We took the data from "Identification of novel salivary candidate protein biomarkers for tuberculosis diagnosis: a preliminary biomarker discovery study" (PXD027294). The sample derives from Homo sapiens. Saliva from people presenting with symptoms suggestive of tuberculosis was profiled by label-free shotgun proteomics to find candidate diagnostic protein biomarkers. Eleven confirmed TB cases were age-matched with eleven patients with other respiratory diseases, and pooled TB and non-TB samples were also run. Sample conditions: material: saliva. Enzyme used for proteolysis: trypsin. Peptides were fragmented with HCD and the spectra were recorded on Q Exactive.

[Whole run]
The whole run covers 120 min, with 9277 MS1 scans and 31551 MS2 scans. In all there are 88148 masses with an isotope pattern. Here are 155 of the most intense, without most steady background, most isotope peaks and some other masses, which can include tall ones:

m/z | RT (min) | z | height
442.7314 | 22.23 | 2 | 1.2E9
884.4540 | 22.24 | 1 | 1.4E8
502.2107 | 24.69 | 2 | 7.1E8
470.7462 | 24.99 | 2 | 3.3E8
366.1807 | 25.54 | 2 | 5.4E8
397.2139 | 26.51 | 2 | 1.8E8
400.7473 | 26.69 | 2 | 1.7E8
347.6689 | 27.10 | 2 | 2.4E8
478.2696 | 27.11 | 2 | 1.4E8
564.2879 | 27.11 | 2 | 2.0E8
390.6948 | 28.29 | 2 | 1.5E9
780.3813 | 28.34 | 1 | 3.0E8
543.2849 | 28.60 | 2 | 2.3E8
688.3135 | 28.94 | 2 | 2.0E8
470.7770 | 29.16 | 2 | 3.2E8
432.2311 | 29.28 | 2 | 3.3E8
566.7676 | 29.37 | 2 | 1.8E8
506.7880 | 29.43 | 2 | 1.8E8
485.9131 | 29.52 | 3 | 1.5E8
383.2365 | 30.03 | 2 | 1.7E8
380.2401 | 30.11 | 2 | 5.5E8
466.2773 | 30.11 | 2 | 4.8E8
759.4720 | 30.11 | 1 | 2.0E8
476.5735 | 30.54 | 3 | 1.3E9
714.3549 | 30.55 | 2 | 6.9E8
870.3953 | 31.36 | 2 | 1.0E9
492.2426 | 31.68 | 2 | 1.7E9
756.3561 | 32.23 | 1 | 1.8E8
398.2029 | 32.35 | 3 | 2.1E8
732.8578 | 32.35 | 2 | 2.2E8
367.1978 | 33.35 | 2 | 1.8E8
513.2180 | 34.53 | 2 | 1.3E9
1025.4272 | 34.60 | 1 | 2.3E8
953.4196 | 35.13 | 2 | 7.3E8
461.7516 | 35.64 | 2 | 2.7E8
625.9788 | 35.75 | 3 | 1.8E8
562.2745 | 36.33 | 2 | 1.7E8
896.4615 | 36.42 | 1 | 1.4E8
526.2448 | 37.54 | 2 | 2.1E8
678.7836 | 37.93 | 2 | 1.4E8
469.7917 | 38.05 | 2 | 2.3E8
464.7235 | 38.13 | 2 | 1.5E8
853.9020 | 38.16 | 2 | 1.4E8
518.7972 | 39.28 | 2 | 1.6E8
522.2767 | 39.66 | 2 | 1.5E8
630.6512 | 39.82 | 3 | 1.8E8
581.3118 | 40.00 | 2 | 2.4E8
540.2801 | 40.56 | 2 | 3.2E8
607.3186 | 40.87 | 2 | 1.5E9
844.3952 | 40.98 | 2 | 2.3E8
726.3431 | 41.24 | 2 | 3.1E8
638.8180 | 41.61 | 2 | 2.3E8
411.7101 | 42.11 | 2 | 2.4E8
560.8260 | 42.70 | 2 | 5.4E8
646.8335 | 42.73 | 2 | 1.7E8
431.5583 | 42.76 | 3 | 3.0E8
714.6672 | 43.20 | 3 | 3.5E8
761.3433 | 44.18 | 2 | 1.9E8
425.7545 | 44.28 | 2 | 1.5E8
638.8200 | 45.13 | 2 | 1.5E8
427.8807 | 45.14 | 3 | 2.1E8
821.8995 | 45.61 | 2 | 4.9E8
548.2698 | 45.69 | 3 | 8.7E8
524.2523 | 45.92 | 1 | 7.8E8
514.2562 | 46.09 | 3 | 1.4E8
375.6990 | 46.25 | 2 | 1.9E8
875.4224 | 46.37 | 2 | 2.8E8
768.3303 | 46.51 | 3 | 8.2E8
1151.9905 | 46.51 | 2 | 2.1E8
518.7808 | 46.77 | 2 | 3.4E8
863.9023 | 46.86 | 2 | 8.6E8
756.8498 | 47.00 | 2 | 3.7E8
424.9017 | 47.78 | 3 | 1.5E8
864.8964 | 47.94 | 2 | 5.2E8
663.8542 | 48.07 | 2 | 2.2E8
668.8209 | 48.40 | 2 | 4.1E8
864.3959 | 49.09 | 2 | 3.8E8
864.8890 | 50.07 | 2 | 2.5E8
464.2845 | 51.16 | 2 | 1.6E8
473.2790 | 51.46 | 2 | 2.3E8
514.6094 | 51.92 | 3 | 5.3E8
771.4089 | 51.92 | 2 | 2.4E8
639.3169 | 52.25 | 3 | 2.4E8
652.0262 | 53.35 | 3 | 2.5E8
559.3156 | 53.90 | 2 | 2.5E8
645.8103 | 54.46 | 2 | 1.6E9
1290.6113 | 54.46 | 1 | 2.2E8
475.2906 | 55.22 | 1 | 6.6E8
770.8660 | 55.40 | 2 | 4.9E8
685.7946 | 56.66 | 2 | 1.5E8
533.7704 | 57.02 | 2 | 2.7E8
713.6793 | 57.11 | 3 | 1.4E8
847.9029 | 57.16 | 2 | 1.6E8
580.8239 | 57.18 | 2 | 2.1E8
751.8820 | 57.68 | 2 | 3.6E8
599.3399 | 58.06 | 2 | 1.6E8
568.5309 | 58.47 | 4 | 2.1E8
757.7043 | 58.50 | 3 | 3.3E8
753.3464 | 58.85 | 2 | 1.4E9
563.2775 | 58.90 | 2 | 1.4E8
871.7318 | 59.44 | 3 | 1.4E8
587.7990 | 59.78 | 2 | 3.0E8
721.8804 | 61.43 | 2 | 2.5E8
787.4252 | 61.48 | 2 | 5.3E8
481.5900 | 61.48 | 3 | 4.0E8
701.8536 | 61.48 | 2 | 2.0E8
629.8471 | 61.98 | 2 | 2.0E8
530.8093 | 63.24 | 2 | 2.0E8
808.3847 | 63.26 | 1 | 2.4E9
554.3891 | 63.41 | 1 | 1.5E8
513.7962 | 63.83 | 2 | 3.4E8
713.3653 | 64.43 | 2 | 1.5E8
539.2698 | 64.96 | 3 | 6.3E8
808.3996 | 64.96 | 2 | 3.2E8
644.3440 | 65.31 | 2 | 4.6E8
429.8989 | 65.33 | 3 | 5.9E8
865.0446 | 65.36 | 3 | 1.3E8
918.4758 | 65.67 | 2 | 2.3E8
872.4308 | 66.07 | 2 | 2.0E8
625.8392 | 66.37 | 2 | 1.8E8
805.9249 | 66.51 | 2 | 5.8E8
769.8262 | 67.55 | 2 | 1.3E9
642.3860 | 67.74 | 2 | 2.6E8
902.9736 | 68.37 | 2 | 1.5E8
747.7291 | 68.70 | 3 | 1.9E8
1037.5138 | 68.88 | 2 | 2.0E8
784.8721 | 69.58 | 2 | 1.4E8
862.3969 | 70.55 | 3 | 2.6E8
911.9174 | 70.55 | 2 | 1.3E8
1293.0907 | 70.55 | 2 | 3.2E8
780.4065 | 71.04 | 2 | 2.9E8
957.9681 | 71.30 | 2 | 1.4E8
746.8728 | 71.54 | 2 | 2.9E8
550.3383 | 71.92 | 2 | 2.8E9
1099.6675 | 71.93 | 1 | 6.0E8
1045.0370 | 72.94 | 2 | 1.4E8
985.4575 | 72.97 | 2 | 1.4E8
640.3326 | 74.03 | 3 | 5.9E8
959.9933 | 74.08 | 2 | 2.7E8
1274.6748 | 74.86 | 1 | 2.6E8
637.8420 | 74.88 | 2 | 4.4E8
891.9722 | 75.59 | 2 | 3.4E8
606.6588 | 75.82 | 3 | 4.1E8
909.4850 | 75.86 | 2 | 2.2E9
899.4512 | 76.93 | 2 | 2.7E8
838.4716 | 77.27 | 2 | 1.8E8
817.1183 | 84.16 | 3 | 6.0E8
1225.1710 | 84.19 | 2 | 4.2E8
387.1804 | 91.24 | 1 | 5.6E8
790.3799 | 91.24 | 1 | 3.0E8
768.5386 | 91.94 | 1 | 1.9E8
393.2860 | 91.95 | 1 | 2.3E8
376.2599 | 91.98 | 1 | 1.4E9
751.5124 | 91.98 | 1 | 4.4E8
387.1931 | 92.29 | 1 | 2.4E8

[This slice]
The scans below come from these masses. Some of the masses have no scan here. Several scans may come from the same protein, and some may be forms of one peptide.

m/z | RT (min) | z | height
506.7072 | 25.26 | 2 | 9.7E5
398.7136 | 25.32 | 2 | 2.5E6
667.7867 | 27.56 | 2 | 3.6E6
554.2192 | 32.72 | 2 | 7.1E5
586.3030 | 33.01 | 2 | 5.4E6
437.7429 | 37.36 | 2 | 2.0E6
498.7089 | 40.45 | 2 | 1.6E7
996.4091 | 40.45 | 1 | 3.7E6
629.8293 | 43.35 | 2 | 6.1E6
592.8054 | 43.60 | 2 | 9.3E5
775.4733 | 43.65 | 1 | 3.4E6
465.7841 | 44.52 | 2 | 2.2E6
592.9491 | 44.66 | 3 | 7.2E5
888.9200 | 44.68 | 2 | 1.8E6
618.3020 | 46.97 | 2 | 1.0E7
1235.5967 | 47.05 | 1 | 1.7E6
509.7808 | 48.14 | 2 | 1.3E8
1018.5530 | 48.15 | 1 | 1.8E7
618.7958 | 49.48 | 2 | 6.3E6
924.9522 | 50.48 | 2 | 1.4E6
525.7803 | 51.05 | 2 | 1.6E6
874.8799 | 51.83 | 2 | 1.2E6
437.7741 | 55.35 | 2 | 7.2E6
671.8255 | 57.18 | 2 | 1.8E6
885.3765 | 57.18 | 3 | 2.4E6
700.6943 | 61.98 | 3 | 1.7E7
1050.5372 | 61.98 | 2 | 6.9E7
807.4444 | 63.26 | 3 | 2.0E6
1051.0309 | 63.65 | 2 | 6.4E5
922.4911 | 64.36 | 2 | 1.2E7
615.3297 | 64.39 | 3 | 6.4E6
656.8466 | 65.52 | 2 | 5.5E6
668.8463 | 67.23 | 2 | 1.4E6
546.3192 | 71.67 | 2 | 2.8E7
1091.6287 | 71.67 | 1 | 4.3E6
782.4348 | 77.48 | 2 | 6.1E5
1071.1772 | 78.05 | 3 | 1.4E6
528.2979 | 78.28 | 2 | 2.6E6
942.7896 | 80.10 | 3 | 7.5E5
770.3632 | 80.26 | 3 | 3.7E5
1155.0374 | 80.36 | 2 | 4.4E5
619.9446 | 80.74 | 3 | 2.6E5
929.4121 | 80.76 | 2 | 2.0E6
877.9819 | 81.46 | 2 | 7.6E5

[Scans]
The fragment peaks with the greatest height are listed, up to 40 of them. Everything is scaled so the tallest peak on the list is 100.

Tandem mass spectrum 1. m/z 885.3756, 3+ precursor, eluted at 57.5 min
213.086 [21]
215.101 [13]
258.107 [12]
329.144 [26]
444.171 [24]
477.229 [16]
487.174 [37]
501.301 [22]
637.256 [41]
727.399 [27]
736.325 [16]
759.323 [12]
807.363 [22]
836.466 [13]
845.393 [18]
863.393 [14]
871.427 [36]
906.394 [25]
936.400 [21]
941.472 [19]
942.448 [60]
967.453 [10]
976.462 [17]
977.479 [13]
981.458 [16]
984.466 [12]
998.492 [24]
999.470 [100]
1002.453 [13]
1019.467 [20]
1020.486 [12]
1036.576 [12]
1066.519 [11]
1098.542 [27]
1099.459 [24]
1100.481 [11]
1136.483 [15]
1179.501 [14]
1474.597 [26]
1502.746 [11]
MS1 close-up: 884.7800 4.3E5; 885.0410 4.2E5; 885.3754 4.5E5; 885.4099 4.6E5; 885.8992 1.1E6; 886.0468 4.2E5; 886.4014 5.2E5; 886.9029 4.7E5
Annotated peaks: 477.229 is y5; 637.256 is y6; 736.325 is y7; 807.363 is y8; 936.400 is y9; 1099.459 is y10; 1474.597 is y13
Hits:
1. KGERDGDFIC(+57.02)PDYYEAVC(+57.02)GTDGK with an M+2 precursor | 0.90
From: Serine protease inhibitor Kazal-type 5 (SPINK5, Q9NQ38)

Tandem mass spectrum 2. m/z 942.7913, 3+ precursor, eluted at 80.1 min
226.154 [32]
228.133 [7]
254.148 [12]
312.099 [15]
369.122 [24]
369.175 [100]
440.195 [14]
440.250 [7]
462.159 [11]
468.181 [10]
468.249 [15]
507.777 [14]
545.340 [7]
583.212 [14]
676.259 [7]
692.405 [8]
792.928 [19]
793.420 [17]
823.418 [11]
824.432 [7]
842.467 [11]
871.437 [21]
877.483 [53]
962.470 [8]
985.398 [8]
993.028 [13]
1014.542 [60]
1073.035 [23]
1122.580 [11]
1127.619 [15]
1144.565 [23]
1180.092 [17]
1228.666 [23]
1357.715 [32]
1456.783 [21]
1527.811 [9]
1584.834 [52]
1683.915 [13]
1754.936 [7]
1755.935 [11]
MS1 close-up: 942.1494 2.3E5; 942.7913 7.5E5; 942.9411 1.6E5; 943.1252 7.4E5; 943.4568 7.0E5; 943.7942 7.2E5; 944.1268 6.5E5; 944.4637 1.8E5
Annotated peaks: 228.133 is internal AVG; 254.148 is internal PGV; 312.099 is b3; 369.122 is b4; 369.175 is internal PGVD; 440.195 is a5; 462.159 is internal C(+57.02)TEA; 468.181 is b5; 507.777 is y9^2; 545.340 is y5; 583.212 is b6; 692.405 is y6; 792.928 is y15^2; 842.467 is y16^2; 871.437 is y25^3; 877.483 is y8; 993.028 is y19^2; 1014.542 is y9; 1073.035 is y20^2; 1122.580 is y21^2; 1127.619 is y10; 1180.092 is y22^2; 1228.666 is y11; 1357.715 is y12; 1456.783 is y13; 1527.811 is y14; 1584.834 is y15; 1683.915 is y16; 1754.936 is y17; 1755.935 is y17 isotope
Hits:
1. C(+39.99)APGVDVC(+57.02)TEAVGAVETIHGQFSLAVR | 0.70
From: Ly6/PLAUR domain-containing protein 3 (LYPD3, O95274), if the peptide is right

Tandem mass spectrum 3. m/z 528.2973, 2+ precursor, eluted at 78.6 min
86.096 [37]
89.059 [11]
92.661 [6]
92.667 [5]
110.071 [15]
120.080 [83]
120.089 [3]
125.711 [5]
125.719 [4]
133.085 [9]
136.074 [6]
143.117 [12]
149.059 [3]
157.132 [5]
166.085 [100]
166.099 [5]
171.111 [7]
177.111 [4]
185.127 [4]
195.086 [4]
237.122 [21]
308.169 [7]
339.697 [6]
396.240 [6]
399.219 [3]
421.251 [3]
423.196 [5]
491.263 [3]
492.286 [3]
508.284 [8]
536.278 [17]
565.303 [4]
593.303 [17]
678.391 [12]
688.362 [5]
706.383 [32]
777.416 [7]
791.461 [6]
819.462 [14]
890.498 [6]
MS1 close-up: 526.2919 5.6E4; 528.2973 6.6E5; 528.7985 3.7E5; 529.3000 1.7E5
Annotated peaks: 86.096 is immonium L/I; 110.071 is immonium H; 120.080 is immonium F; 143.117 is a2; 157.132 is internal LA-28; 166.085 is y1; 171.111 is b2; 185.127 is internal LA; 195.086 is internal HG; 237.122 is y2; 308.169 is internal LHG; 399.219 is b4; 421.251 is internal LHGL; 423.196 is internal DLHG; 508.284 is a5; 536.278 is b5; 565.303 is a6; 593.303 is b6; 678.391 is a7; 688.362 is b7-18; 706.383 is b7; 819.462 is b8; 890.498 is b9
Hits:
1. GLDLHGLLAF | 0.99
From: Ly6/PLAUR domain-containing protein 3 (LYPD3, O95274)

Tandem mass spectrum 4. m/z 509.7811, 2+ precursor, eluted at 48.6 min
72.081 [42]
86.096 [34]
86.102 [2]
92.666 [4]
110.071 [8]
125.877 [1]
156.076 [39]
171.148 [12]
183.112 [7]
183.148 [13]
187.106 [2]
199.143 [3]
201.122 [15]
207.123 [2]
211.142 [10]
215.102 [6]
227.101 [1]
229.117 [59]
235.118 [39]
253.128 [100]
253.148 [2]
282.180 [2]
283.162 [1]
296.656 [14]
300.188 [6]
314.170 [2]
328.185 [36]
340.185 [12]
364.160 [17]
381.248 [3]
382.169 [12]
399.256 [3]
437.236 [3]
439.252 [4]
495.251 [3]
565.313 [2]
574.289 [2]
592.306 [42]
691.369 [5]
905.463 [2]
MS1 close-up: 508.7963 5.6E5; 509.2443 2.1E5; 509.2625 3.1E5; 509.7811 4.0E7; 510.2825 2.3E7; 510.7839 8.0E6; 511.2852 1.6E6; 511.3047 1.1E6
Annotated peaks: 72.081 is immonium V; 86.096 is immonium L/I; 110.071 is immonium H; 156.076 is y1; 171.148 is internal VV-28; 183.148 is internal PI-28; 187.106 is internal DV-28; 199.143 is internal VV; 201.122 is a2; 211.142 is internal PI; 215.102 is internal DV; 227.101 is internal EP; 229.117 is b2; 235.118 is y2-18; 253.128 is y2; 296.656 is y5^2; 300.188 is a3; 314.170 is internal DVV; 328.185 is b3; 340.185 is internal PIE; 364.160 is y3-18; 382.169 is y3; 437.236 is internal PIEP; 439.252 is internal VPIE; 495.251 is y4; 574.289 is y5-18; 592.306 is y5; 691.369 is y6; 905.463 is y8
Hits:
1. IDVVPIEPH | 0.99
From: Interleukin-1 receptor antagonist protein (IL1RN, P18510)

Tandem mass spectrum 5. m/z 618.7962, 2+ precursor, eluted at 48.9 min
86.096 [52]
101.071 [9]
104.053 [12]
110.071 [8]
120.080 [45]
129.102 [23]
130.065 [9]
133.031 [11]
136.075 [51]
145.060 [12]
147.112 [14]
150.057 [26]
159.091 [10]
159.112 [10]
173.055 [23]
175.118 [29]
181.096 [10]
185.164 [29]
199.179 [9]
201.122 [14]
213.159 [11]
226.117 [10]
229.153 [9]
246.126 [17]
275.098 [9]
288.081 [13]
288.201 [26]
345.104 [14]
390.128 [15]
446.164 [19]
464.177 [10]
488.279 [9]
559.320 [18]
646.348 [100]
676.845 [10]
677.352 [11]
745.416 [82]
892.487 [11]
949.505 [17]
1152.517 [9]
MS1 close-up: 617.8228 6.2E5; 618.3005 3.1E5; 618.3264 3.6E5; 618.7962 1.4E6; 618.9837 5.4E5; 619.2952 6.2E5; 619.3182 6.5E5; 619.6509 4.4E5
Annotated peaks: 86.096 is immonium L/I; 120.080 is immonium F; 145.060 is a2; 173.055 is b2; 175.118 is y1; 288.081 is b3; 288.201 is y2; 345.104 is b4; 488.279 is y4; 559.320 is y5; 646.348 is y6; 745.416 is y7; 892.487 is y8; 949.505 is y9
Hits:
1. DGN(+0.98)GFVSAAELR | 0.99
From: Calmodulin-like protein 3 (CALML3, P27482)

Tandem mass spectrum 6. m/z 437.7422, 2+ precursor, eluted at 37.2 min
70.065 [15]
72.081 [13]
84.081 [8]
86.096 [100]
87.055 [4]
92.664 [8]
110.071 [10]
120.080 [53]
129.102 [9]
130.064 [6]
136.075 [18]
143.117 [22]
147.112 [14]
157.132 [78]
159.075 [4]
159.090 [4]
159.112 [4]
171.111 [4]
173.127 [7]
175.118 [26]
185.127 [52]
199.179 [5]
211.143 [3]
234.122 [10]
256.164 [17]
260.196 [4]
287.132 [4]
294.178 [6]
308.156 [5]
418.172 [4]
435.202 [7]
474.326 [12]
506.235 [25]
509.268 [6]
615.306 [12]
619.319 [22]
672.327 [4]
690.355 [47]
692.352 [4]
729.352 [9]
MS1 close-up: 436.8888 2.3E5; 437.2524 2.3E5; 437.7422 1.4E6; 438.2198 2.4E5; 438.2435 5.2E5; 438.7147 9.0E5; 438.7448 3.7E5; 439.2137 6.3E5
Annotated peaks: 86.096 is immonium L/I; 157.132 is a2; 175.118 is y1; 185.127 is b2; 256.164 is b3; 287.132 is y2-17; 418.172 is y3-17; 435.202 is y3; 506.235 is y4; 619.319 is y5; 690.355 is y6
Hits:
1. ALALAMER | 0.99
From: Proteasome subunit beta type-6 (PSMB6, P28072)

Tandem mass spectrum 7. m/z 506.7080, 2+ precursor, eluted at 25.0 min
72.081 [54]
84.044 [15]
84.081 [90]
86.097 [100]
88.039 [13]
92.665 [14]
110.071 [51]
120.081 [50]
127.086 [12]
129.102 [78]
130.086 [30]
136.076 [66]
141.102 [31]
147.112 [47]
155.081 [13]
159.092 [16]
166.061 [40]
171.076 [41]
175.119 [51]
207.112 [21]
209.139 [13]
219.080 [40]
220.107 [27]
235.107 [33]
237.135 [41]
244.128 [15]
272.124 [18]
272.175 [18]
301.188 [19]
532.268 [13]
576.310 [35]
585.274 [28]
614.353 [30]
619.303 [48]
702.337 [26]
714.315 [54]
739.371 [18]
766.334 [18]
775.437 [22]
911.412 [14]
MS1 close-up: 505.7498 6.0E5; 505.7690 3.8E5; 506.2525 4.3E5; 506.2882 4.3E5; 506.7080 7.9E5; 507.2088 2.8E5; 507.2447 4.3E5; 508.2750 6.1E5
Annotated peaks: 84.044 is immonium E-18; 86.097 is immonium L/I; 88.039 is a1; 175.119 is y1; 219.080 is a2; 532.268 is y4; 619.303 is y5; 702.337 is y6-64; 766.334 is y6
Hits:
1. DMM(+15.99)SEIDR | 0.95
From: Calmodulin-like protein 3 (CALML3, P27482)

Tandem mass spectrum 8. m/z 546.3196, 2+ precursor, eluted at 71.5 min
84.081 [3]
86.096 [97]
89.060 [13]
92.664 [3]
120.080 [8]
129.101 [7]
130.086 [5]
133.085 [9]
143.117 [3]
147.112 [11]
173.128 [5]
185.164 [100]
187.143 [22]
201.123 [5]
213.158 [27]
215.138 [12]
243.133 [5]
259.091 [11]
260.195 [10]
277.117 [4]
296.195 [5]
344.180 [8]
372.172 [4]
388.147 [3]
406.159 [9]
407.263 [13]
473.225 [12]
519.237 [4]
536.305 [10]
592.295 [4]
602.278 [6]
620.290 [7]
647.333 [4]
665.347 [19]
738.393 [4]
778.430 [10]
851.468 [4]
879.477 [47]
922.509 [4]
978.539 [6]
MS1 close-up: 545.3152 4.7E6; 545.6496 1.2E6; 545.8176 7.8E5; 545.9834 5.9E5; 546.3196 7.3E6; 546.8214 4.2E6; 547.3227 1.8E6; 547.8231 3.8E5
Annotated peaks: 84.081 is immonium K-17; 86.096 is immonium L/I; 120.080 is immonium F; 129.101 is y1-18; 130.086 is y1-17; 147.112 is y1; 173.128 is internal VT-28; 185.164 is a2; 187.143 is internal TL-28; 201.123 is internal VT; 213.158 is b2; 215.138 is internal TL; 243.133 is internal LE; 259.091 is internal EE; 260.195 is y2; 277.117 is internal EF; 296.195 is b3-18; 344.180 is internal TLE; 372.172 is internal LEE; 388.147 is internal EEF-18; 406.159 is internal EEF; 407.263 is y3; 473.225 is internal TLEE; 536.305 is y4; 647.333 is y5-18; 665.347 is y5; 778.430 is y6; 879.477 is y7; 978.539 is y8
Hits:
1. LVTLEEFLK | 0.99
From: Nucleobindin-2 (NUCB2, P80303)

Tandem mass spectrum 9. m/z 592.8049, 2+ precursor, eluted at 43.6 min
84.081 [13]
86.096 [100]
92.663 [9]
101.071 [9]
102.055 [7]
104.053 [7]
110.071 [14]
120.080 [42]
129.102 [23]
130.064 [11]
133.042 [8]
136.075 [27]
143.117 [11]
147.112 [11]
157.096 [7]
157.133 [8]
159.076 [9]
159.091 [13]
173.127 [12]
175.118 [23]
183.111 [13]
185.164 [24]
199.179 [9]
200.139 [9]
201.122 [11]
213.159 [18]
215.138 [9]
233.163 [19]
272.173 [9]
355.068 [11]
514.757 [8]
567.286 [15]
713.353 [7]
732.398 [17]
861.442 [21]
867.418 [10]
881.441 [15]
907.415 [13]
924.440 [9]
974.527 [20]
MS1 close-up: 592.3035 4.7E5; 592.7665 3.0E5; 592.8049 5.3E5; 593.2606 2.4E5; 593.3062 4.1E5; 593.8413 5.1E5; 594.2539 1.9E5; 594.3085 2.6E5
Annotated peaks: 84.081 is immonium K-17; 86.096 is immonium L/I; 102.055 is immonium E; 120.080 is immonium F; 129.102 is a1; 157.096 is b1; 175.118 is y1; 514.757 is y9^2; 567.286 is y5; 881.441 is y8
Hits:
1. (+43.01)-LFGEKSASFR | 0.35
From: Plasminogen activator inhibitor 2 (SERPINB2, P05120), if the peptide is right

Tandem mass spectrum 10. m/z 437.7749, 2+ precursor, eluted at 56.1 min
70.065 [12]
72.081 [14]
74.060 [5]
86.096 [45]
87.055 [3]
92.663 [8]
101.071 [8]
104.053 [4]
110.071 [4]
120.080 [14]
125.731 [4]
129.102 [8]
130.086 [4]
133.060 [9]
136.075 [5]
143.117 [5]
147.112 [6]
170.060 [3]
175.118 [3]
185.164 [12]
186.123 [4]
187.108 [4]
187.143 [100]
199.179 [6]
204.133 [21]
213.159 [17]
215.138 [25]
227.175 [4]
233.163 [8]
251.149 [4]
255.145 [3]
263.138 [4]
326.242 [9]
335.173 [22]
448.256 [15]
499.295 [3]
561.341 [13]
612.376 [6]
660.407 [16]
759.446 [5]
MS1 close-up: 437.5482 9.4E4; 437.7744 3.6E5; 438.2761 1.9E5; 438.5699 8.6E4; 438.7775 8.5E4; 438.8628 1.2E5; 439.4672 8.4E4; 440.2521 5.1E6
Annotated peaks: 72.081 is immonium V; 74.060 is a1; 86.096 is immonium L/I; 104.053 is immonium M; 129.102 is y1-18; 130.086 is y1-17; 147.112 is y1; 185.164 is internal LV-28; 186.123 is y2-18; 187.108 is y2-17; 187.143 is a2; 199.179 is internal LL-28; 204.133 is y2; 213.159 is internal LV; 215.138 is b2; 227.175 is internal LL; 326.242 is internal LVL; 335.173 is y3; 448.256 is y4; 561.341 is y5; 660.407 is y6
Hits:
1. TLVLLMGK | 0.99
From: Profilin-1 (PFN1, P07737)

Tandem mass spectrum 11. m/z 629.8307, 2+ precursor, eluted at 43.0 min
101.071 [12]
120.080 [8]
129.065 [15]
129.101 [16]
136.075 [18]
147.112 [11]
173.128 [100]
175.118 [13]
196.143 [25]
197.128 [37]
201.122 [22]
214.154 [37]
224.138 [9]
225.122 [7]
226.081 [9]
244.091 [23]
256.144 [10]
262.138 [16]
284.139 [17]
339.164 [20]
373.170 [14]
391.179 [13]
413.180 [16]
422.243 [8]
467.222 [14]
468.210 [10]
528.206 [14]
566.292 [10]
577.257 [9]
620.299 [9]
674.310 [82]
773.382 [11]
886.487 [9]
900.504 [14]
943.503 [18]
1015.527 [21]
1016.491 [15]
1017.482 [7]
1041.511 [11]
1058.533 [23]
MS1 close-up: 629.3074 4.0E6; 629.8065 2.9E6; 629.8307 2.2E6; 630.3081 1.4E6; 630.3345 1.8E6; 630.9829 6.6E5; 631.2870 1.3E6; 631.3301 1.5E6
Annotated peaks: 173.128 is a2; 175.118 is y1; 201.122 is b2; 373.170 is b4; 886.487 is y7; 943.503 is y8; 1041.511 is y9-17; 1058.533 is y9
Hits:
1. TVDGPSGK(+43.01)LWR | 0.40
From: Glyceraldehyde-3-phosphate dehydrogenase (GAPDH, P04406), if the peptide is right

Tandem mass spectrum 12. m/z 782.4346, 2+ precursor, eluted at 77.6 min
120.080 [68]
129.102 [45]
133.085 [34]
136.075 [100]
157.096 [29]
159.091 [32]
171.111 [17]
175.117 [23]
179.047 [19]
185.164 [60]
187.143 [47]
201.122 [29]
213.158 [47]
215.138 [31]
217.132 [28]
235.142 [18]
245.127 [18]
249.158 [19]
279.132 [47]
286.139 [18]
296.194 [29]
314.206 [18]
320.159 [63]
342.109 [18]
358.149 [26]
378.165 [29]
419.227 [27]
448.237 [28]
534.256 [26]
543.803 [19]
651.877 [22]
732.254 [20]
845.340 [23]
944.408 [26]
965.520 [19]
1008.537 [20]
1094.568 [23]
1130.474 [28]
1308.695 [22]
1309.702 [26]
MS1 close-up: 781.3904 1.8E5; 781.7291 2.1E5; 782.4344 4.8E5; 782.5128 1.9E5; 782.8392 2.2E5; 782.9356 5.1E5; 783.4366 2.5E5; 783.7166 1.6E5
Annotated peaks: 120.080 is immonium F; 129.102 is y1-18; 185.164 is a2; 213.158 is b2; 296.194 is b3-18; 314.206 is b3; 448.237 is y4; 1008.537 is y8
Hits:
1. LVTLEEFLK(+43.01)ATEK | 0.30
From: Nucleobindin-2 (NUCB2, P80303), if the peptide is right

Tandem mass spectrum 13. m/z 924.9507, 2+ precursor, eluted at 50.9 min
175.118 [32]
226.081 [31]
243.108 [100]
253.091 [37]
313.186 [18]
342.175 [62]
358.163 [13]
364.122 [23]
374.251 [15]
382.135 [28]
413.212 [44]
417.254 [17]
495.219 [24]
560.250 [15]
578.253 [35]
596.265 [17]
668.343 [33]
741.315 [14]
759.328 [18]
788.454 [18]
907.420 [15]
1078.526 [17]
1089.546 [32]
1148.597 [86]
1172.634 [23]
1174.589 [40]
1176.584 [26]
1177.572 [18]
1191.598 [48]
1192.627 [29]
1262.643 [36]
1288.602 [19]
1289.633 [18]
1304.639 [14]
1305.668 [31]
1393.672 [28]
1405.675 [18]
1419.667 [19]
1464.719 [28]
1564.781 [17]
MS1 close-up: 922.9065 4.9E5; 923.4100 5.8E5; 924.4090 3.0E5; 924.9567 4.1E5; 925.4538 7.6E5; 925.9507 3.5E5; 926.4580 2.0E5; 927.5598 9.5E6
Annotated peaks: -
Hits: not identified

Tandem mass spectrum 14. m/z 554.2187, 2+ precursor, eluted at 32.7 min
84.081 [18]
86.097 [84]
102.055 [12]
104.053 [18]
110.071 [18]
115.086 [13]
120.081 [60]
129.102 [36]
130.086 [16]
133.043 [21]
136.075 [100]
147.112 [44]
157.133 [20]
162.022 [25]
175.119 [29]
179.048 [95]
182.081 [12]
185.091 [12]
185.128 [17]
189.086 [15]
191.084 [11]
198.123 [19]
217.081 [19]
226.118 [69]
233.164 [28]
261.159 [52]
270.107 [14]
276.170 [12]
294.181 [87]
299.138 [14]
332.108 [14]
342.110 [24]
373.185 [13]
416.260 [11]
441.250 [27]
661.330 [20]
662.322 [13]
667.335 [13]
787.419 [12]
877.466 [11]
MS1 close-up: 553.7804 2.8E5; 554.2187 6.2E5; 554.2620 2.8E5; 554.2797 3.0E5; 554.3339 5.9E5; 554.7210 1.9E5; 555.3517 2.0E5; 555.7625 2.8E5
Annotated peaks: 102.055 is immonium E; 133.043 is immonium C(cam); 136.075 is immonium Y; 179.048 is y1; 189.086 is a2; 217.081 is b2; 332.108 is b3; 342.110 is y2
Hits:
1. SEDTAVYYC(+57.02) | 0.98
From: Immunoglobulin heavy variable 1-69D (IGHV1-69D, A0A0B4J2H0) (or a close relative)

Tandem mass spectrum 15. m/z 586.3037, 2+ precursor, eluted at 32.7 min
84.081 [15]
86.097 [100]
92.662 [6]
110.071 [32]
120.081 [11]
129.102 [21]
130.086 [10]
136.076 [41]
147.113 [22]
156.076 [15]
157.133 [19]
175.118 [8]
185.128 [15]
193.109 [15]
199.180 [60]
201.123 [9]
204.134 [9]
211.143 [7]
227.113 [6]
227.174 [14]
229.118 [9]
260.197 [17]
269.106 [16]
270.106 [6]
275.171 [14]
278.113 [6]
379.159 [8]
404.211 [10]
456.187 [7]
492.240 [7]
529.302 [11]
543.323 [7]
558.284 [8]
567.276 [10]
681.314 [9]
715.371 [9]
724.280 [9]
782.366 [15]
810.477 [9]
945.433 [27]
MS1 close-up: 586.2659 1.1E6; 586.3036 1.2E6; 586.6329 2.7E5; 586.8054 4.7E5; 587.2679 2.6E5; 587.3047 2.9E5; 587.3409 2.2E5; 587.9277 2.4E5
Annotated peaks: 84.081 is immonium K-17; 86.097 is immonium L/I; 129.102 is y1-18; 130.086 is y1-17; 136.076 is immonium Y; 147.113 is y1; 199.180 is a2; 204.134 is y2; 227.174 is b2; 275.171 is y3; 278.113 is internal NY; 379.159 is internal YTN; 404.211 is y4; 567.276 is y5; 681.314 is y6; 782.366 is y7; 945.433 is y8
Hits:
1. LIYTNYEAGK | 0.99
From: Glutathione S-transferase P (GSTP1, P09211)

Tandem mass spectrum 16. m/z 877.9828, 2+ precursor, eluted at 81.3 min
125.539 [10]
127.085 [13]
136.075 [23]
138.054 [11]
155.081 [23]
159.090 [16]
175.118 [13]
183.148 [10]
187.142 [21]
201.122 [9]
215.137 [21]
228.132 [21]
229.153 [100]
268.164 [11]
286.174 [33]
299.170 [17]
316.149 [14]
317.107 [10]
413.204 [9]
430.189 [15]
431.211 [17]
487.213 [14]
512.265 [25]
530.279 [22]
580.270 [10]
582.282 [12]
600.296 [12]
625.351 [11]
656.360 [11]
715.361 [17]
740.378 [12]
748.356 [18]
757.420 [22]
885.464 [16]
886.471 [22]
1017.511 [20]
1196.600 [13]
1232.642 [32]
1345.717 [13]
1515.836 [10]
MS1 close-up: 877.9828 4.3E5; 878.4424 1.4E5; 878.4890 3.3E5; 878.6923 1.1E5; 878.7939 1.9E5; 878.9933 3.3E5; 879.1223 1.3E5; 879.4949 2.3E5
Annotated peaks: 127.085 is internal GP-28; 155.081 is internal GP; 187.142 is a2; 215.137 is b2; 228.132 is internal IN; 229.153 is y2; 268.164 is y3-18; 286.174 is y3; 316.149 is internal TDV; 317.107 is internal GGSD; 413.204 is b4-18; 431.211 is b4; 512.265 is b5-18; 530.279 is b5; 625.351 is b6-18; 715.361 is y8; 740.378 is b7-17; 885.464 is y10
Hits:
1. TITDVINIGIGGSDLGPL | 0.90
From: Glucose-6-phosphate isomerase (GPI, P06744)

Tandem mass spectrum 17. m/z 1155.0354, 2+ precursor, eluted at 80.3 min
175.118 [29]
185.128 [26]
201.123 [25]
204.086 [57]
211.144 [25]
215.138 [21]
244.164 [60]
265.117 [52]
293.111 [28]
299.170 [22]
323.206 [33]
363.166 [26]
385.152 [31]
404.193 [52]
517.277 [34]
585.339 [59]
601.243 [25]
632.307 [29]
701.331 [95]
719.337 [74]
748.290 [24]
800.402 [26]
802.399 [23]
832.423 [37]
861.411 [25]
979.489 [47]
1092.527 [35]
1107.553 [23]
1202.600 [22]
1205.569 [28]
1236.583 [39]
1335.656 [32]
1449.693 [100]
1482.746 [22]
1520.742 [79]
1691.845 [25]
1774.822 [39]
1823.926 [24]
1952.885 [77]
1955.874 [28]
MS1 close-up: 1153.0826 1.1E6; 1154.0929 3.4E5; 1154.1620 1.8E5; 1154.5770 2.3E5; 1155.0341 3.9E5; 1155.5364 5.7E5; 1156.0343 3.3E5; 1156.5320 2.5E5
Annotated peaks: 185.128 is b2; 201.123 is internal IS; 244.164 is y2; 299.170 is b3; 404.193 is y3; 517.277 is y4; 632.307 is y5; 701.331 is y6-18; 719.337 is y6; 832.423 is y7; 979.489 is y8; 1107.553 is y9; 1236.583 is y10; 1335.656 is y11; 1449.693 is y13; 1520.742 is y14
Hits:
1. ALNC(+57.02)C(+57.02)GLAGGVEQFISDIC(+57.02)PK | 0.99
From: CD9 antigen (CD9, P21926)

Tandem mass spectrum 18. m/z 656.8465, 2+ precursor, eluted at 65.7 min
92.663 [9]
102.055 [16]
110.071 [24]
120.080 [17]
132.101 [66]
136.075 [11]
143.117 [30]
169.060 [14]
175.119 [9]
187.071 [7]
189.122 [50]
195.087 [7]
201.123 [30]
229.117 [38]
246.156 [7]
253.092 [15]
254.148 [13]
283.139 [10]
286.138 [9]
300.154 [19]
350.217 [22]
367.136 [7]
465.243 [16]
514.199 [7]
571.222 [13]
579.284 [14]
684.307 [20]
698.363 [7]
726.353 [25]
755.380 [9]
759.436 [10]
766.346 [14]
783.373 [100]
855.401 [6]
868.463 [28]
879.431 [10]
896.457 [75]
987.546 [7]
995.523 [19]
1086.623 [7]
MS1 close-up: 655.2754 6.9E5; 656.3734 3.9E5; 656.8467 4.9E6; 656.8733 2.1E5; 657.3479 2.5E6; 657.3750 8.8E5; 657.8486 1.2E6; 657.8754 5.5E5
Annotated peaks: 102.055 is immonium E; 110.071 is immonium H; 120.080 is immonium F; 132.101 is y1; 169.060 is internal EG-18; 187.071 is internal EG; 189.122 is y2; 201.123 is internal VE-28; 229.117 is internal VE; 253.092 is internal HD; 286.138 is internal VEG; 300.154 is y3-18; 350.217 is b3; 367.136 is internal HDN; 465.243 is b4; 514.199 is internal HDNF; 579.284 is b5; 698.363 is a6; 726.353 is b6; 755.380 is a7; 766.346 is b7-17; 783.373 is b7; 868.463 is a8; 879.431 is b8-17; 896.457 is b8; 995.523 is b9
Hits:
1. VIHDNFGIVEGL | 0.99
From: Glyceraldehyde-3-phosphate dehydrogenase (GAPDH, P04406)

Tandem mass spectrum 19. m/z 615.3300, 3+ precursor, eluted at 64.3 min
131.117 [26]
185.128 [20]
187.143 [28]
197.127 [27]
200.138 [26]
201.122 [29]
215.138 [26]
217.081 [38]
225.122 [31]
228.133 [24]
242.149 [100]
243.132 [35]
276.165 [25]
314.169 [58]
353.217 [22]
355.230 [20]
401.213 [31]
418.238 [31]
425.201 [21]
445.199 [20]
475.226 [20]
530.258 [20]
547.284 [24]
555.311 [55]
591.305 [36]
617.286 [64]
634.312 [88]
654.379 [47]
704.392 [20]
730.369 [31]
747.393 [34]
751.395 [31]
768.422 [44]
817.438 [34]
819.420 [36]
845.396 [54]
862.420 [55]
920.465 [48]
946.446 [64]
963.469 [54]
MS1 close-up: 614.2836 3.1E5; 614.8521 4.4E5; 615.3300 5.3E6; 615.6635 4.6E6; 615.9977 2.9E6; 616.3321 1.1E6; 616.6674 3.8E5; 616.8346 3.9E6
Annotated peaks: 187.143 is internal IT-28; 197.127 is internal IT-18; 200.138 is internal NI-28; 201.122 is internal LS; 215.138 is internal IT; 217.081 is internal TD; 225.122 is b2-17; 228.133 is internal NI; 242.149 is b2; 243.132 is internal LE; 314.169 is internal LEA; 355.230 is b3; 401.213 is y3-17; 418.238 is y3; 530.258 is y4-17; 547.284 is y4; 555.311 is b5; 617.286 is y5-17; 634.312 is y5; 654.379 is b6; 730.369 is y6-17; 747.393 is y6; 751.395 is b7-17; 768.422 is b7; 845.396 is y7-17; 862.420 is y7; 946.446 is y8-17; 963.469 is y8
Hits:
1. LQLEAVNITDLSENR(+0.98)K | 0.90
From: Interleukin-1 receptor antagonist protein (IL1RN, P18510)

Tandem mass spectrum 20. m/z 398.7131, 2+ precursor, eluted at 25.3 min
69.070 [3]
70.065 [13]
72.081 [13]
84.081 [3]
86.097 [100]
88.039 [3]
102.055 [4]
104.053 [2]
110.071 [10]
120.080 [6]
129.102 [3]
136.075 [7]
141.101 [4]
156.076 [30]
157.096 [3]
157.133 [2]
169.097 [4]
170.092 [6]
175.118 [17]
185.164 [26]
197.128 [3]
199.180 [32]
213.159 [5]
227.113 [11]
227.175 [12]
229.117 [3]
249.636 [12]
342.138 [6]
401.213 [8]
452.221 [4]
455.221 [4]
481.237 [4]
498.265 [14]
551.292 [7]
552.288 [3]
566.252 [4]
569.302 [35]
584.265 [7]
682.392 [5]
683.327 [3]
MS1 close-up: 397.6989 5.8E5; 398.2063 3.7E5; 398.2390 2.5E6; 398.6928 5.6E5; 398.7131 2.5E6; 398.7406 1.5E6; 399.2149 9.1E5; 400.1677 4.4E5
Annotated peaks: 72.081 is immonium V; 86.097 is immonium L/I; 88.039 is immonium D; 102.055 is immonium E; 110.071 is immonium H; 156.076 is y1; 185.164 is a2; 213.159 is b2; 227.113 is y2; 229.117 is internal VE; 342.138 is y3; 455.221 is y4; 566.252 is y5-18; 584.265 is y5; 683.327 is y6
Hits:
1. IVEIDAH | 0.99
From: Proteasome subunit alpha type-5 (PSMA5, P28066)

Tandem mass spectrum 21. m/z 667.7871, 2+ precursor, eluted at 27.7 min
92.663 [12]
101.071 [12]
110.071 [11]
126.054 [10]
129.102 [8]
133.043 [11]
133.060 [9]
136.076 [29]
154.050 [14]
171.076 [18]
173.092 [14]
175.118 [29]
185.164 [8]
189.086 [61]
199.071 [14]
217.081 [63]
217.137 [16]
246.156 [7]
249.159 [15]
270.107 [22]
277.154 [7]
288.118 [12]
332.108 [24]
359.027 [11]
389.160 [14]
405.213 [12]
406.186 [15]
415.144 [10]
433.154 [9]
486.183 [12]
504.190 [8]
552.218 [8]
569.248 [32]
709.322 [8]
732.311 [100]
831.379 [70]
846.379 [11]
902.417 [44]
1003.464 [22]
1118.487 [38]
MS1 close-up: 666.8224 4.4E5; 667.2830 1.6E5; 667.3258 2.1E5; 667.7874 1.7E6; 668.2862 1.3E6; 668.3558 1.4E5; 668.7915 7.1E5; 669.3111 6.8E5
Compared with scan 14, this peptide measures about 227.14 Da heavier. Shared peaks include that scan's b2 and b3. Shifted by that mass: scan 14's y1 to 406.186 (y3 here), y2 to 569.248 (y4 here).
Annotated peaks: 133.043 is immonium C(cam); 136.076 is immonium Y; 173.092 is internal TA; 175.118 is y1; 189.086 is a2; 199.071 is b2-18; 217.081 is b2; 246.156 is y2; 270.107 is internal DTA-18; 288.118 is internal DTA; 332.108 is b3; 389.160 is y3-17; 406.186 is y3; 415.144 is b4-18; 433.154 is b4; 486.183 is b5-18; 504.190 is b5; 552.218 is y4-17; 569.248 is y4; 732.311 is y5; 831.379 is y6; 902.417 is y7; 1003.464 is y8; 1118.487 is y9
Hits:
1. SEDTAVYYC(+57.02)AR | 0.99
From: Immunoglobulin heavy variable 1-69D (IGHV1-69D, A0A0B4J2H0) (or a close relative)

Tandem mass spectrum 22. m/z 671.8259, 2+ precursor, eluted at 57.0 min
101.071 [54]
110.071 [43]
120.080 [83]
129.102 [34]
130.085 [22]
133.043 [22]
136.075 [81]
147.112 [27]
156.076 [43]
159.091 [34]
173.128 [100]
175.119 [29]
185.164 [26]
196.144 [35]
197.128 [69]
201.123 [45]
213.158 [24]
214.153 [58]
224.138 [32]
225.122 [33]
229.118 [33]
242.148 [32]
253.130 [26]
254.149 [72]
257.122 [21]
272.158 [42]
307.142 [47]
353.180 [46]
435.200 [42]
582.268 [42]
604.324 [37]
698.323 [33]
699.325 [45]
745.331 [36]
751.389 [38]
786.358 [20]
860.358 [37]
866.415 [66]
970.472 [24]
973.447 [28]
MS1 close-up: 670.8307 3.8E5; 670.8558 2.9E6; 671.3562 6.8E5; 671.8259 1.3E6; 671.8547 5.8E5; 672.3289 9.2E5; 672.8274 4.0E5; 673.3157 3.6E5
Annotated peaks: 101.071 is a1; 120.080 is immonium F; 129.102 is y1-18; 130.085 is y1-17; 133.043 is immonium C(cam); 136.075 is immonium Y; 147.112 is y1; 201.123 is internal LD-28; 214.153 is a2; 224.138 is b2-18; 225.122 is b2-17; 229.118 is internal LD; 242.148 is b2; 307.142 is y2; 353.180 is b3-17; 435.200 is y4; 582.268 is y5; 745.331 is y6; 860.358 is y7; 973.447 is y8
Hits:
1. QLQLDYFGAC(+57.02)K | 0.99
From: SPARC-like protein 1 (SPARCL1, Q14515)

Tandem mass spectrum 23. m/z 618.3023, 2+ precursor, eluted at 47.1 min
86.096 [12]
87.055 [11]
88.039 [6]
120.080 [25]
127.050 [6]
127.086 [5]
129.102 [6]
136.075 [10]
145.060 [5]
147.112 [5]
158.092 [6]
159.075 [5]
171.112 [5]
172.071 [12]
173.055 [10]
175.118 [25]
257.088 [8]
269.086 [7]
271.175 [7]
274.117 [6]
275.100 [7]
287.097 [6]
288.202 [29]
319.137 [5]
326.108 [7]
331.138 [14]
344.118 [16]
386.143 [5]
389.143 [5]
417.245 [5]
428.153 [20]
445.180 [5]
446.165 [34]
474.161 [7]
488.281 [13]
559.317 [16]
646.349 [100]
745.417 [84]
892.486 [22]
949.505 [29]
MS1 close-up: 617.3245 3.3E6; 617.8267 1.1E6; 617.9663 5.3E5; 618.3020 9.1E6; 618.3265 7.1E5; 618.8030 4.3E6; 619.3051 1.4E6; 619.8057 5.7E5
Compared with scan 5, the neutral mass is about 0.99 Da lighter. The peaks in common include scan 5's y1, y2, y4, y5, y6, y7, y8 and y9. Shifted by that mass: scan 5's b3 to 287.097, b4 to 344.118.
Annotated peaks: 86.096 is immonium L/I; 87.055 is immonium N; 88.039 is a1; 120.080 is immonium F; 145.060 is a2; 158.092 is y1-17; 159.075 is internal SA; 172.071 is internal GN; 173.055 is b2; 175.118 is y1; 269.086 is b3-18; 271.175 is y2-17; 287.097 is b3; 288.202 is y2; 319.137 is internal NGF; 326.108 is b4-18; 344.118 is b4; 417.245 is y3; 474.161 is b5-17; 488.281 is y4; 559.317 is y5; 646.349 is y6; 745.417 is y7; 892.486 is y8; 949.505 is y9
Hits:
1. DGNGFVSAAELR | 0.99
From: Calmodulin-like protein 3 (CALML3, P27482)

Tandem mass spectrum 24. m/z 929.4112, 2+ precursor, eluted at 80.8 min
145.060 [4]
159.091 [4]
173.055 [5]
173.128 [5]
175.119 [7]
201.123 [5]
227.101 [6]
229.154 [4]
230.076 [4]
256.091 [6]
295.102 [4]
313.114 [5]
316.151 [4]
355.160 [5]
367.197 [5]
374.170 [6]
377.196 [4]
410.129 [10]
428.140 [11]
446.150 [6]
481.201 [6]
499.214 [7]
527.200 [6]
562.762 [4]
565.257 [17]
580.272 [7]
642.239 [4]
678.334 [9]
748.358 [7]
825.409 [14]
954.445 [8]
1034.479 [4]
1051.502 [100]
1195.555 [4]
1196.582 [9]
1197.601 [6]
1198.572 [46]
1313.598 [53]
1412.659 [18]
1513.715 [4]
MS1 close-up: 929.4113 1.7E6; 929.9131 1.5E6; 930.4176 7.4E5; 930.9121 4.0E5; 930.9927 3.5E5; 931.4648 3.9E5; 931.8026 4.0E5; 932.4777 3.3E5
Annotated peaks: 145.060 is a2; 173.055 is b2; 173.128 is internal TV-28; 175.119 is y1; 201.123 is internal TV; 227.101 is internal PE; 230.076 is internal GN(+0.98)G; 316.151 is internal TVD; 374.170 is internal FPE; 377.196 is y3; 428.140 is b5-18; 446.150 is b5; 565.257 is y5; 642.239 is b7-18; 678.334 is y6; 748.358 is y13-18^2; 825.409 is y7; 954.445 is y8; 1034.479 is y9-17; 1051.502 is y9; 1198.572 is y10; 1313.598 is y11; 1412.659 is y12; 1513.715 is y13
Hits:
1. DGN(+0.98)GTVDFPEFLGMMAR | 0.95
From: Calmodulin-like protein 3 (CALML3, P27482)

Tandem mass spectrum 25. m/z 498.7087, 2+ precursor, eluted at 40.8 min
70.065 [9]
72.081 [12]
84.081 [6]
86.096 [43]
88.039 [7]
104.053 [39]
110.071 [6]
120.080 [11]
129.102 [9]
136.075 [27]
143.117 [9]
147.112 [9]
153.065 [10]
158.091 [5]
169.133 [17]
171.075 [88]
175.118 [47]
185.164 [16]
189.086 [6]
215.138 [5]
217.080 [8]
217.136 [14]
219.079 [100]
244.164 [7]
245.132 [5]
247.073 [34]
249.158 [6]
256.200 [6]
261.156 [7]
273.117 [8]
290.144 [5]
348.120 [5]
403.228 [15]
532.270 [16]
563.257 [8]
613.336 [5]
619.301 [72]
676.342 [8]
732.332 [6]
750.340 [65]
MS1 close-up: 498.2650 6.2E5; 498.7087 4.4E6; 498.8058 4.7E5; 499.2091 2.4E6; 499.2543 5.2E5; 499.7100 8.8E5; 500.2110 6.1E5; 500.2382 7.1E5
Relative to scan 7, the neutral mass is about 16.00 Da lighter. Shared peaks include scan 7's y1, y4 and y5. Moved by the same mass: that scan's y6 to 750.340.
Annotated peaks: 86.096 is immonium L/I; 88.039 is a1; 104.053 is immonium M; 158.091 is y1-17; 175.118 is y1; 189.086 is internal SE-28; 217.080 is internal SE; 219.079 is a2; 247.073 is b2; 273.117 is y2-17; 290.144 is y2; 348.120 is internal MSE; 403.228 is y3; 532.270 is y4; 619.301 is y5; 732.332 is y6-18; 750.340 is y6
Hits:
1. DMMSEIDR | 0.99
From: Calmodulin-like protein 3 (CALML3, P27482)

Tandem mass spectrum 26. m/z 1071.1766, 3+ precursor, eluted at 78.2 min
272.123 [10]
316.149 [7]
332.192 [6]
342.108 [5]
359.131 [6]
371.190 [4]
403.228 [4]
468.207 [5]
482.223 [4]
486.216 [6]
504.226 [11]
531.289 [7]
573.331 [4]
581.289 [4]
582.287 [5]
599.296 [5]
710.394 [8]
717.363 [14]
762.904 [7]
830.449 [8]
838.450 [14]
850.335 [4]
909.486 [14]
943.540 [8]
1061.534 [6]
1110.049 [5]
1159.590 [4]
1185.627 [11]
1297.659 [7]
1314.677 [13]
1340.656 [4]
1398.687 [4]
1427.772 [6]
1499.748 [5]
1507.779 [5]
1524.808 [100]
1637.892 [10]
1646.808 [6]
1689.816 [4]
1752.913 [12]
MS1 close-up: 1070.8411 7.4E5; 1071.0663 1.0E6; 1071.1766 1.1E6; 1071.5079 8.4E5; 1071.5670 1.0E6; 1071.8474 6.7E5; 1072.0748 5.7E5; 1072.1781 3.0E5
Annotated peaks: 332.192 is y4; 359.131 is b3; 573.331 is y6; 710.394 is y7; 838.450 is y9; 850.335 is b8; 909.486 is y10
Hits:
1. WGDAGAEYVVES(+27.99)TGVFTTM(+15.99)EKAGAHLQGGAK | 0.10
2. WGDAGAEYVVESTGVFTT(+27.99)M(+15.99)EKAGAHLQGGAK | 0.10
3. WGDAGAEYVVESTGVFT(+27.99)TM(+15.99)EKAGAHLQGGAK | 0.10
4. WGDAGAEYVVEST(+27.99)GVFTTM(+15.99)EKAGAHLQGGAK | 0.05
From: Glyceraldehyde-3-phosphate dehydrogenase (GAPDH, P04406), if the peptide is right

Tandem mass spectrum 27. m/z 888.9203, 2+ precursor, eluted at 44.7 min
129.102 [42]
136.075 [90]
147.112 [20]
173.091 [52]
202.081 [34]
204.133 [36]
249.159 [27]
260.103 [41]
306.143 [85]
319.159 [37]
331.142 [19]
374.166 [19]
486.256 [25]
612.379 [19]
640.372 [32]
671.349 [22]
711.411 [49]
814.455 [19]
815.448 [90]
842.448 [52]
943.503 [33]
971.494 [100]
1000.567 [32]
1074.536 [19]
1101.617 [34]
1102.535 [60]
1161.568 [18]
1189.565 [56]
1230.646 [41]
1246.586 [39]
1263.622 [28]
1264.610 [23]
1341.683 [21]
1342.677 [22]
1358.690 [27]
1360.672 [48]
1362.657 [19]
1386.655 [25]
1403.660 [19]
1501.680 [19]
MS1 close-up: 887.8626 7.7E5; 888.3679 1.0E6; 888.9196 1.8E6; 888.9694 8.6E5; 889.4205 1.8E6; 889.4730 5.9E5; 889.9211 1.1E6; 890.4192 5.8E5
Annotated peaks: 173.091 is y2; 374.166 is y4; 486.256 is b9^2; 612.379 is a6; 640.372 is b6; 711.411 is b7; 814.455 is a8; 842.448 is b8; 943.503 is a9; 971.494 is b9; 1074.536 is a10; 1102.535 is b10; 1161.568 is a11; 1189.565 is b11; 1246.586 is b12; 1386.655 is b13-17; 1403.660 is b13
Hits:
1. RPVSSIAMEMSGR(+0.98)NSGP | 0.90
From: Mucin-21 (MUC21, Q5SSG8)

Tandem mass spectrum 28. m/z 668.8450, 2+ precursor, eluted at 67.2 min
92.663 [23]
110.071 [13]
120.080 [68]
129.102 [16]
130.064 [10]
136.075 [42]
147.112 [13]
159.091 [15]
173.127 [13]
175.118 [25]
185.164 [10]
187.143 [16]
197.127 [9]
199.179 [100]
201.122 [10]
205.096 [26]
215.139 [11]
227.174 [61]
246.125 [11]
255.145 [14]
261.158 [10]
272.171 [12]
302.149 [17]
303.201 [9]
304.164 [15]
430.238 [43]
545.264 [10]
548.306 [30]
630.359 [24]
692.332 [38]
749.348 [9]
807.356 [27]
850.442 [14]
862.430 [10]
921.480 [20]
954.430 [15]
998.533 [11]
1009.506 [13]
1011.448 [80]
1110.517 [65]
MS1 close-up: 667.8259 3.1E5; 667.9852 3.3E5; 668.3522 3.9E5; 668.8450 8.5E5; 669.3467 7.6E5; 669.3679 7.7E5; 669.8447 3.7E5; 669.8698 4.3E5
Annotated peaks: 120.080 is immonium F; 175.118 is y1; 199.179 is a2; 205.096 is internal GF; 227.174 is b2; 255.145 is y2-17; 272.171 is y2; 304.164 is internal VGF; 430.238 is y4; 545.264 is y5; 692.332 is y6; 807.356 is y7; 954.430 is y8; 1011.448 is y9; 1110.517 is y10
Hits:
1. LIVGFDFDGTPR | 0.99
From: Proteasome subunit alpha type-7 (PSMA7, O14818)

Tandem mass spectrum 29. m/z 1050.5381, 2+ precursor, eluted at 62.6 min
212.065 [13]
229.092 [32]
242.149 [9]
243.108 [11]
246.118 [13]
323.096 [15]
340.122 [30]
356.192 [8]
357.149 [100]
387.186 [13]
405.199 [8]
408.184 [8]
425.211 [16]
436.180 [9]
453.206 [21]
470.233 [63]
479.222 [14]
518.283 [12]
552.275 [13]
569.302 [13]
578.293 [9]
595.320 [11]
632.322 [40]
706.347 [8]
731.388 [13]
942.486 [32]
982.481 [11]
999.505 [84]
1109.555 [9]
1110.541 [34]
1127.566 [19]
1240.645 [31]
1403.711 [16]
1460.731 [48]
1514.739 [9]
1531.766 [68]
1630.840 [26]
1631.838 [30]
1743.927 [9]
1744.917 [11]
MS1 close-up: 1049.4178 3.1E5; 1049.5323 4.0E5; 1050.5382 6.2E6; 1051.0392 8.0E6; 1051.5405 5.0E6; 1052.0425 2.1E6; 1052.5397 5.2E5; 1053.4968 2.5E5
Annotated peaks: 212.065 is b2-17; 229.092 is b2; 242.149 is internal QL; 243.108 is internal NQ; 340.122 is b3-17; 356.192 is internal NQL; 357.149 is b3; 387.186 is y3-18; 405.199 is y3; 425.211 is internal PNVN; 453.206 is b4-17; 470.233 is b4; 518.283 is y4; 552.275 is b5-17; 569.302 is b5; 632.322 is y5; 731.388 is y6; 942.486 is y8; 982.481 is y9-17; 999.505 is y9; 1109.555 is y10-18; 1110.541 is y10-17; 1127.566 is y10; 1240.645 is y11; 1403.711 is y12; 1460.731 is y13; 1514.739 is y14-17; 1531.766 is y14; 1630.840 is y15; 1631.838 is y15 isotope; 1743.927 is y16; 1744.917 is y16 isotope
Hits:
1. NNQLVAGYLQGPNVNLEEK | 0.99
From: Interleukin-1 receptor antagonist protein (IL1RN, P18510)

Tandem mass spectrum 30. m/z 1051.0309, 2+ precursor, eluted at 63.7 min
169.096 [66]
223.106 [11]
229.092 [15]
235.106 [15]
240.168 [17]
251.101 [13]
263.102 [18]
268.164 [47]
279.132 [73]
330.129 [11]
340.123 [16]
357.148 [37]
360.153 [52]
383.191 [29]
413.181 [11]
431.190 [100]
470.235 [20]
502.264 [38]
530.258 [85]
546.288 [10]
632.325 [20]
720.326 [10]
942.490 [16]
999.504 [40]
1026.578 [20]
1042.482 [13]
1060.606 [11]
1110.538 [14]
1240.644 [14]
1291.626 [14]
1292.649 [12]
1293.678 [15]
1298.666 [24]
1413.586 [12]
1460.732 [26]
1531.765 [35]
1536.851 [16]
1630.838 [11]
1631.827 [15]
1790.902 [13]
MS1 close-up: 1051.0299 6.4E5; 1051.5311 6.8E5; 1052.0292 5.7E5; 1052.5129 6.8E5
Annotated peaks: 229.092 is b2; 340.123 is b3-17; 357.148 is b3; 470.235 is b4; 632.325 is y5; 942.490 is y8; 999.504 is y9; 1110.538 is y10-17; 1240.644 is y11; 1460.732 is y13; 1531.765 is y14; 1630.838 is y15
Hits:
1. NNQLVAGYLQGPNVNLEEK with an M+1 precursor | 0.85
From: Interleukin-1 receptor antagonist protein (IL1RN, P18510)

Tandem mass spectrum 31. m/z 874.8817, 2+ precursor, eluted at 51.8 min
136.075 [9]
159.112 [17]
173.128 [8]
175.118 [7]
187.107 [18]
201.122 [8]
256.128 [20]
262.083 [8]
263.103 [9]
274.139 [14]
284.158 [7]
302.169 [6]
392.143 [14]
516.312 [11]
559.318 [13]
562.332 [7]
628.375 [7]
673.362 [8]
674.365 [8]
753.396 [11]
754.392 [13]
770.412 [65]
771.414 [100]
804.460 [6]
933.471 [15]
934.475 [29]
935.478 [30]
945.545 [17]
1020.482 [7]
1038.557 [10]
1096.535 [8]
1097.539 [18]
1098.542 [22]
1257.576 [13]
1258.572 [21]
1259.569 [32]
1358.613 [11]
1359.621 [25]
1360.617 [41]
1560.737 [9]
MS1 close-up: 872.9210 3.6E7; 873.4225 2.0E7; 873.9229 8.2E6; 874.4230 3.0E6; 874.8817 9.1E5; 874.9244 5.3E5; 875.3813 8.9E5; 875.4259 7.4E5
Annotated peaks: 263.103 is b2; 392.143 is b3; 559.318 is y5
Hits:
1. FDEFFSEGC(+57.02)APGSKK(+43.01) | 0.20
2. FDEFFSEGC(+57.02)APGSK(+43.01)K | 0.15
From: Serotransferrin (TF, P02787), if the peptide is right

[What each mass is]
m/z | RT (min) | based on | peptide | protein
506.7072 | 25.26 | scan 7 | DMM(+15.99)SEIDR | CALML3
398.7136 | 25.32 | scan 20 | IVEIDAH | PSMA5
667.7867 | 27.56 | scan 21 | SEDTAVYYC(+57.02)AR | IGHV1-69D (or a close relative)
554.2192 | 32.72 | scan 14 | SEDTAVYYC(+57.02) | IGHV1-69D (or a close relative)
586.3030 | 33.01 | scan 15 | LIYTNYEAGK | GSTP1
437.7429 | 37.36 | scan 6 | ALALAMER | PSMB6
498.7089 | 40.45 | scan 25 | DMMSEIDR | CALML3
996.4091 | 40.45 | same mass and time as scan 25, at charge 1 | DMMSEIDR | CALML3
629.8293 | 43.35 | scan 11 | TVDGPSGK(+43.01)LWR (only a guess) | GAPDH, if the peptide is right
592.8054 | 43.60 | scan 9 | (+43.01)-LFGEKSASFR (only a guess) | SERPINB2, if the peptide is right
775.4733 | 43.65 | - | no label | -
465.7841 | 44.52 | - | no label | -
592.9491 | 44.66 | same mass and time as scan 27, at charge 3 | RPVSSIAMEMSGR(+0.98)NSGP | MUC21
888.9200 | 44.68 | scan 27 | RPVSSIAMEMSGR(+0.98)NSGP | MUC21
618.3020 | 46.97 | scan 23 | DGNGFVSAAELR | CALML3
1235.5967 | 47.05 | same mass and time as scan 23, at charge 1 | DGNGFVSAAELR | CALML3
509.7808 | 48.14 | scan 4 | IDVVPIEPH | IL1RN
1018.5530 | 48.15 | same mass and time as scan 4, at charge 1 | IDVVPIEPH | IL1RN
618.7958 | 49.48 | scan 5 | DGN(+0.98)GFVSAAELR | CALML3
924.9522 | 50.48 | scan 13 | no label | -
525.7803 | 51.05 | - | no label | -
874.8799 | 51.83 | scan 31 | FDEFFSEGC(+57.02)APGSKK(+43.01) (only a guess) | TF, if the peptide is right
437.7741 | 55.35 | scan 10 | TLVLLMGK | PFN1
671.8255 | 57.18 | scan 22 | QLQLDYFGAC(+57.02)K | SPARCL1
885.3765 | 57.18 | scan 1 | KGERDGDFIC(+57.02)PDYYEAVC(+57.02)GTDGK with an M+2 precursor | SPINK5
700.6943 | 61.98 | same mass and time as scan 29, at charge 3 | NNQLVAGYLQGPNVNLEEK | IL1RN
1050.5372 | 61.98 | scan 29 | NNQLVAGYLQGPNVNLEEK | IL1RN
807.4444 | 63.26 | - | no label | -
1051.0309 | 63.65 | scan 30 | NNQLVAGYLQGPNVNLEEK with an M+1 precursor | IL1RN
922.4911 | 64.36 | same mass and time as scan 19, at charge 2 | LQLEAVNITDLSENR(+0.98)K | IL1RN
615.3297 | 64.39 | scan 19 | LQLEAVNITDLSENR(+0.98)K | IL1RN
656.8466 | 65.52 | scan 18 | VIHDNFGIVEGL | GAPDH
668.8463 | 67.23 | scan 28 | LIVGFDFDGTPR | PSMA7
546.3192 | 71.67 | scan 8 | LVTLEEFLK | NUCB2
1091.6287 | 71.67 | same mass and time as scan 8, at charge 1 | LVTLEEFLK | NUCB2
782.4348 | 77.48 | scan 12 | LVTLEEFLK(+43.01)ATEK (only a guess) | NUCB2, if the peptide is right
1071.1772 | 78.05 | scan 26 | WGDAGAEYVVES(+27.99)TGVFTTM(+15.99)EKAGAHLQGGAK (only a guess) | GAPDH, if the peptide is right
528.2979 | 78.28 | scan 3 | GLDLHGLLAF | LYPD3
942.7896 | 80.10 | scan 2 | C(+39.99)APGVDVC(+57.02)TEAVGAVETIHGQFSLAVR (uncertain) | LYPD3, if the peptide is right
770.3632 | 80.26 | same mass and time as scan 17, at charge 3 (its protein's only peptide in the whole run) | ALNC(+57.02)C(+57.02)GLAGGVEQFISDIC(+57.02)PK | CD9 (rests on one peptide)
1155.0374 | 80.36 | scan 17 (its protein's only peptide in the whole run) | ALNC(+57.02)C(+57.02)GLAGGVEQFISDIC(+57.02)PK | CD9 (rests on one peptide)
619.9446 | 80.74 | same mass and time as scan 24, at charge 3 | DGN(+0.98)GTVDFPEFLGMMAR | CALML3
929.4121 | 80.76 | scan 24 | DGN(+0.98)GTVDFPEFLGMMAR | CALML3
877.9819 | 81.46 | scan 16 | TITDVINIGIGGSDLGPL | GPI

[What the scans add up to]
- Scans 4, 19, 29 and 30: 3 peptides of Interleukin-1 receptor antagonist protein (IL1RN, P18510). These scans cover residues 52-79 and 103-118 of its 177 residues.
- Scans 5, 7, 23, 24 and 25: 3 peptides of Calmodulin-like protein 3 (CALML3, P27482). These scans cover residues 51-75 and 96-107 of its 149 residues.
- Scans 14 and 21: 2 peptides of Immunoglobulin heavy variable 1-69D (IGHV1-69D, A0A0B4J2H0). These scans cover residues 107-117 of its 117 residues. Each could also come from a close relative.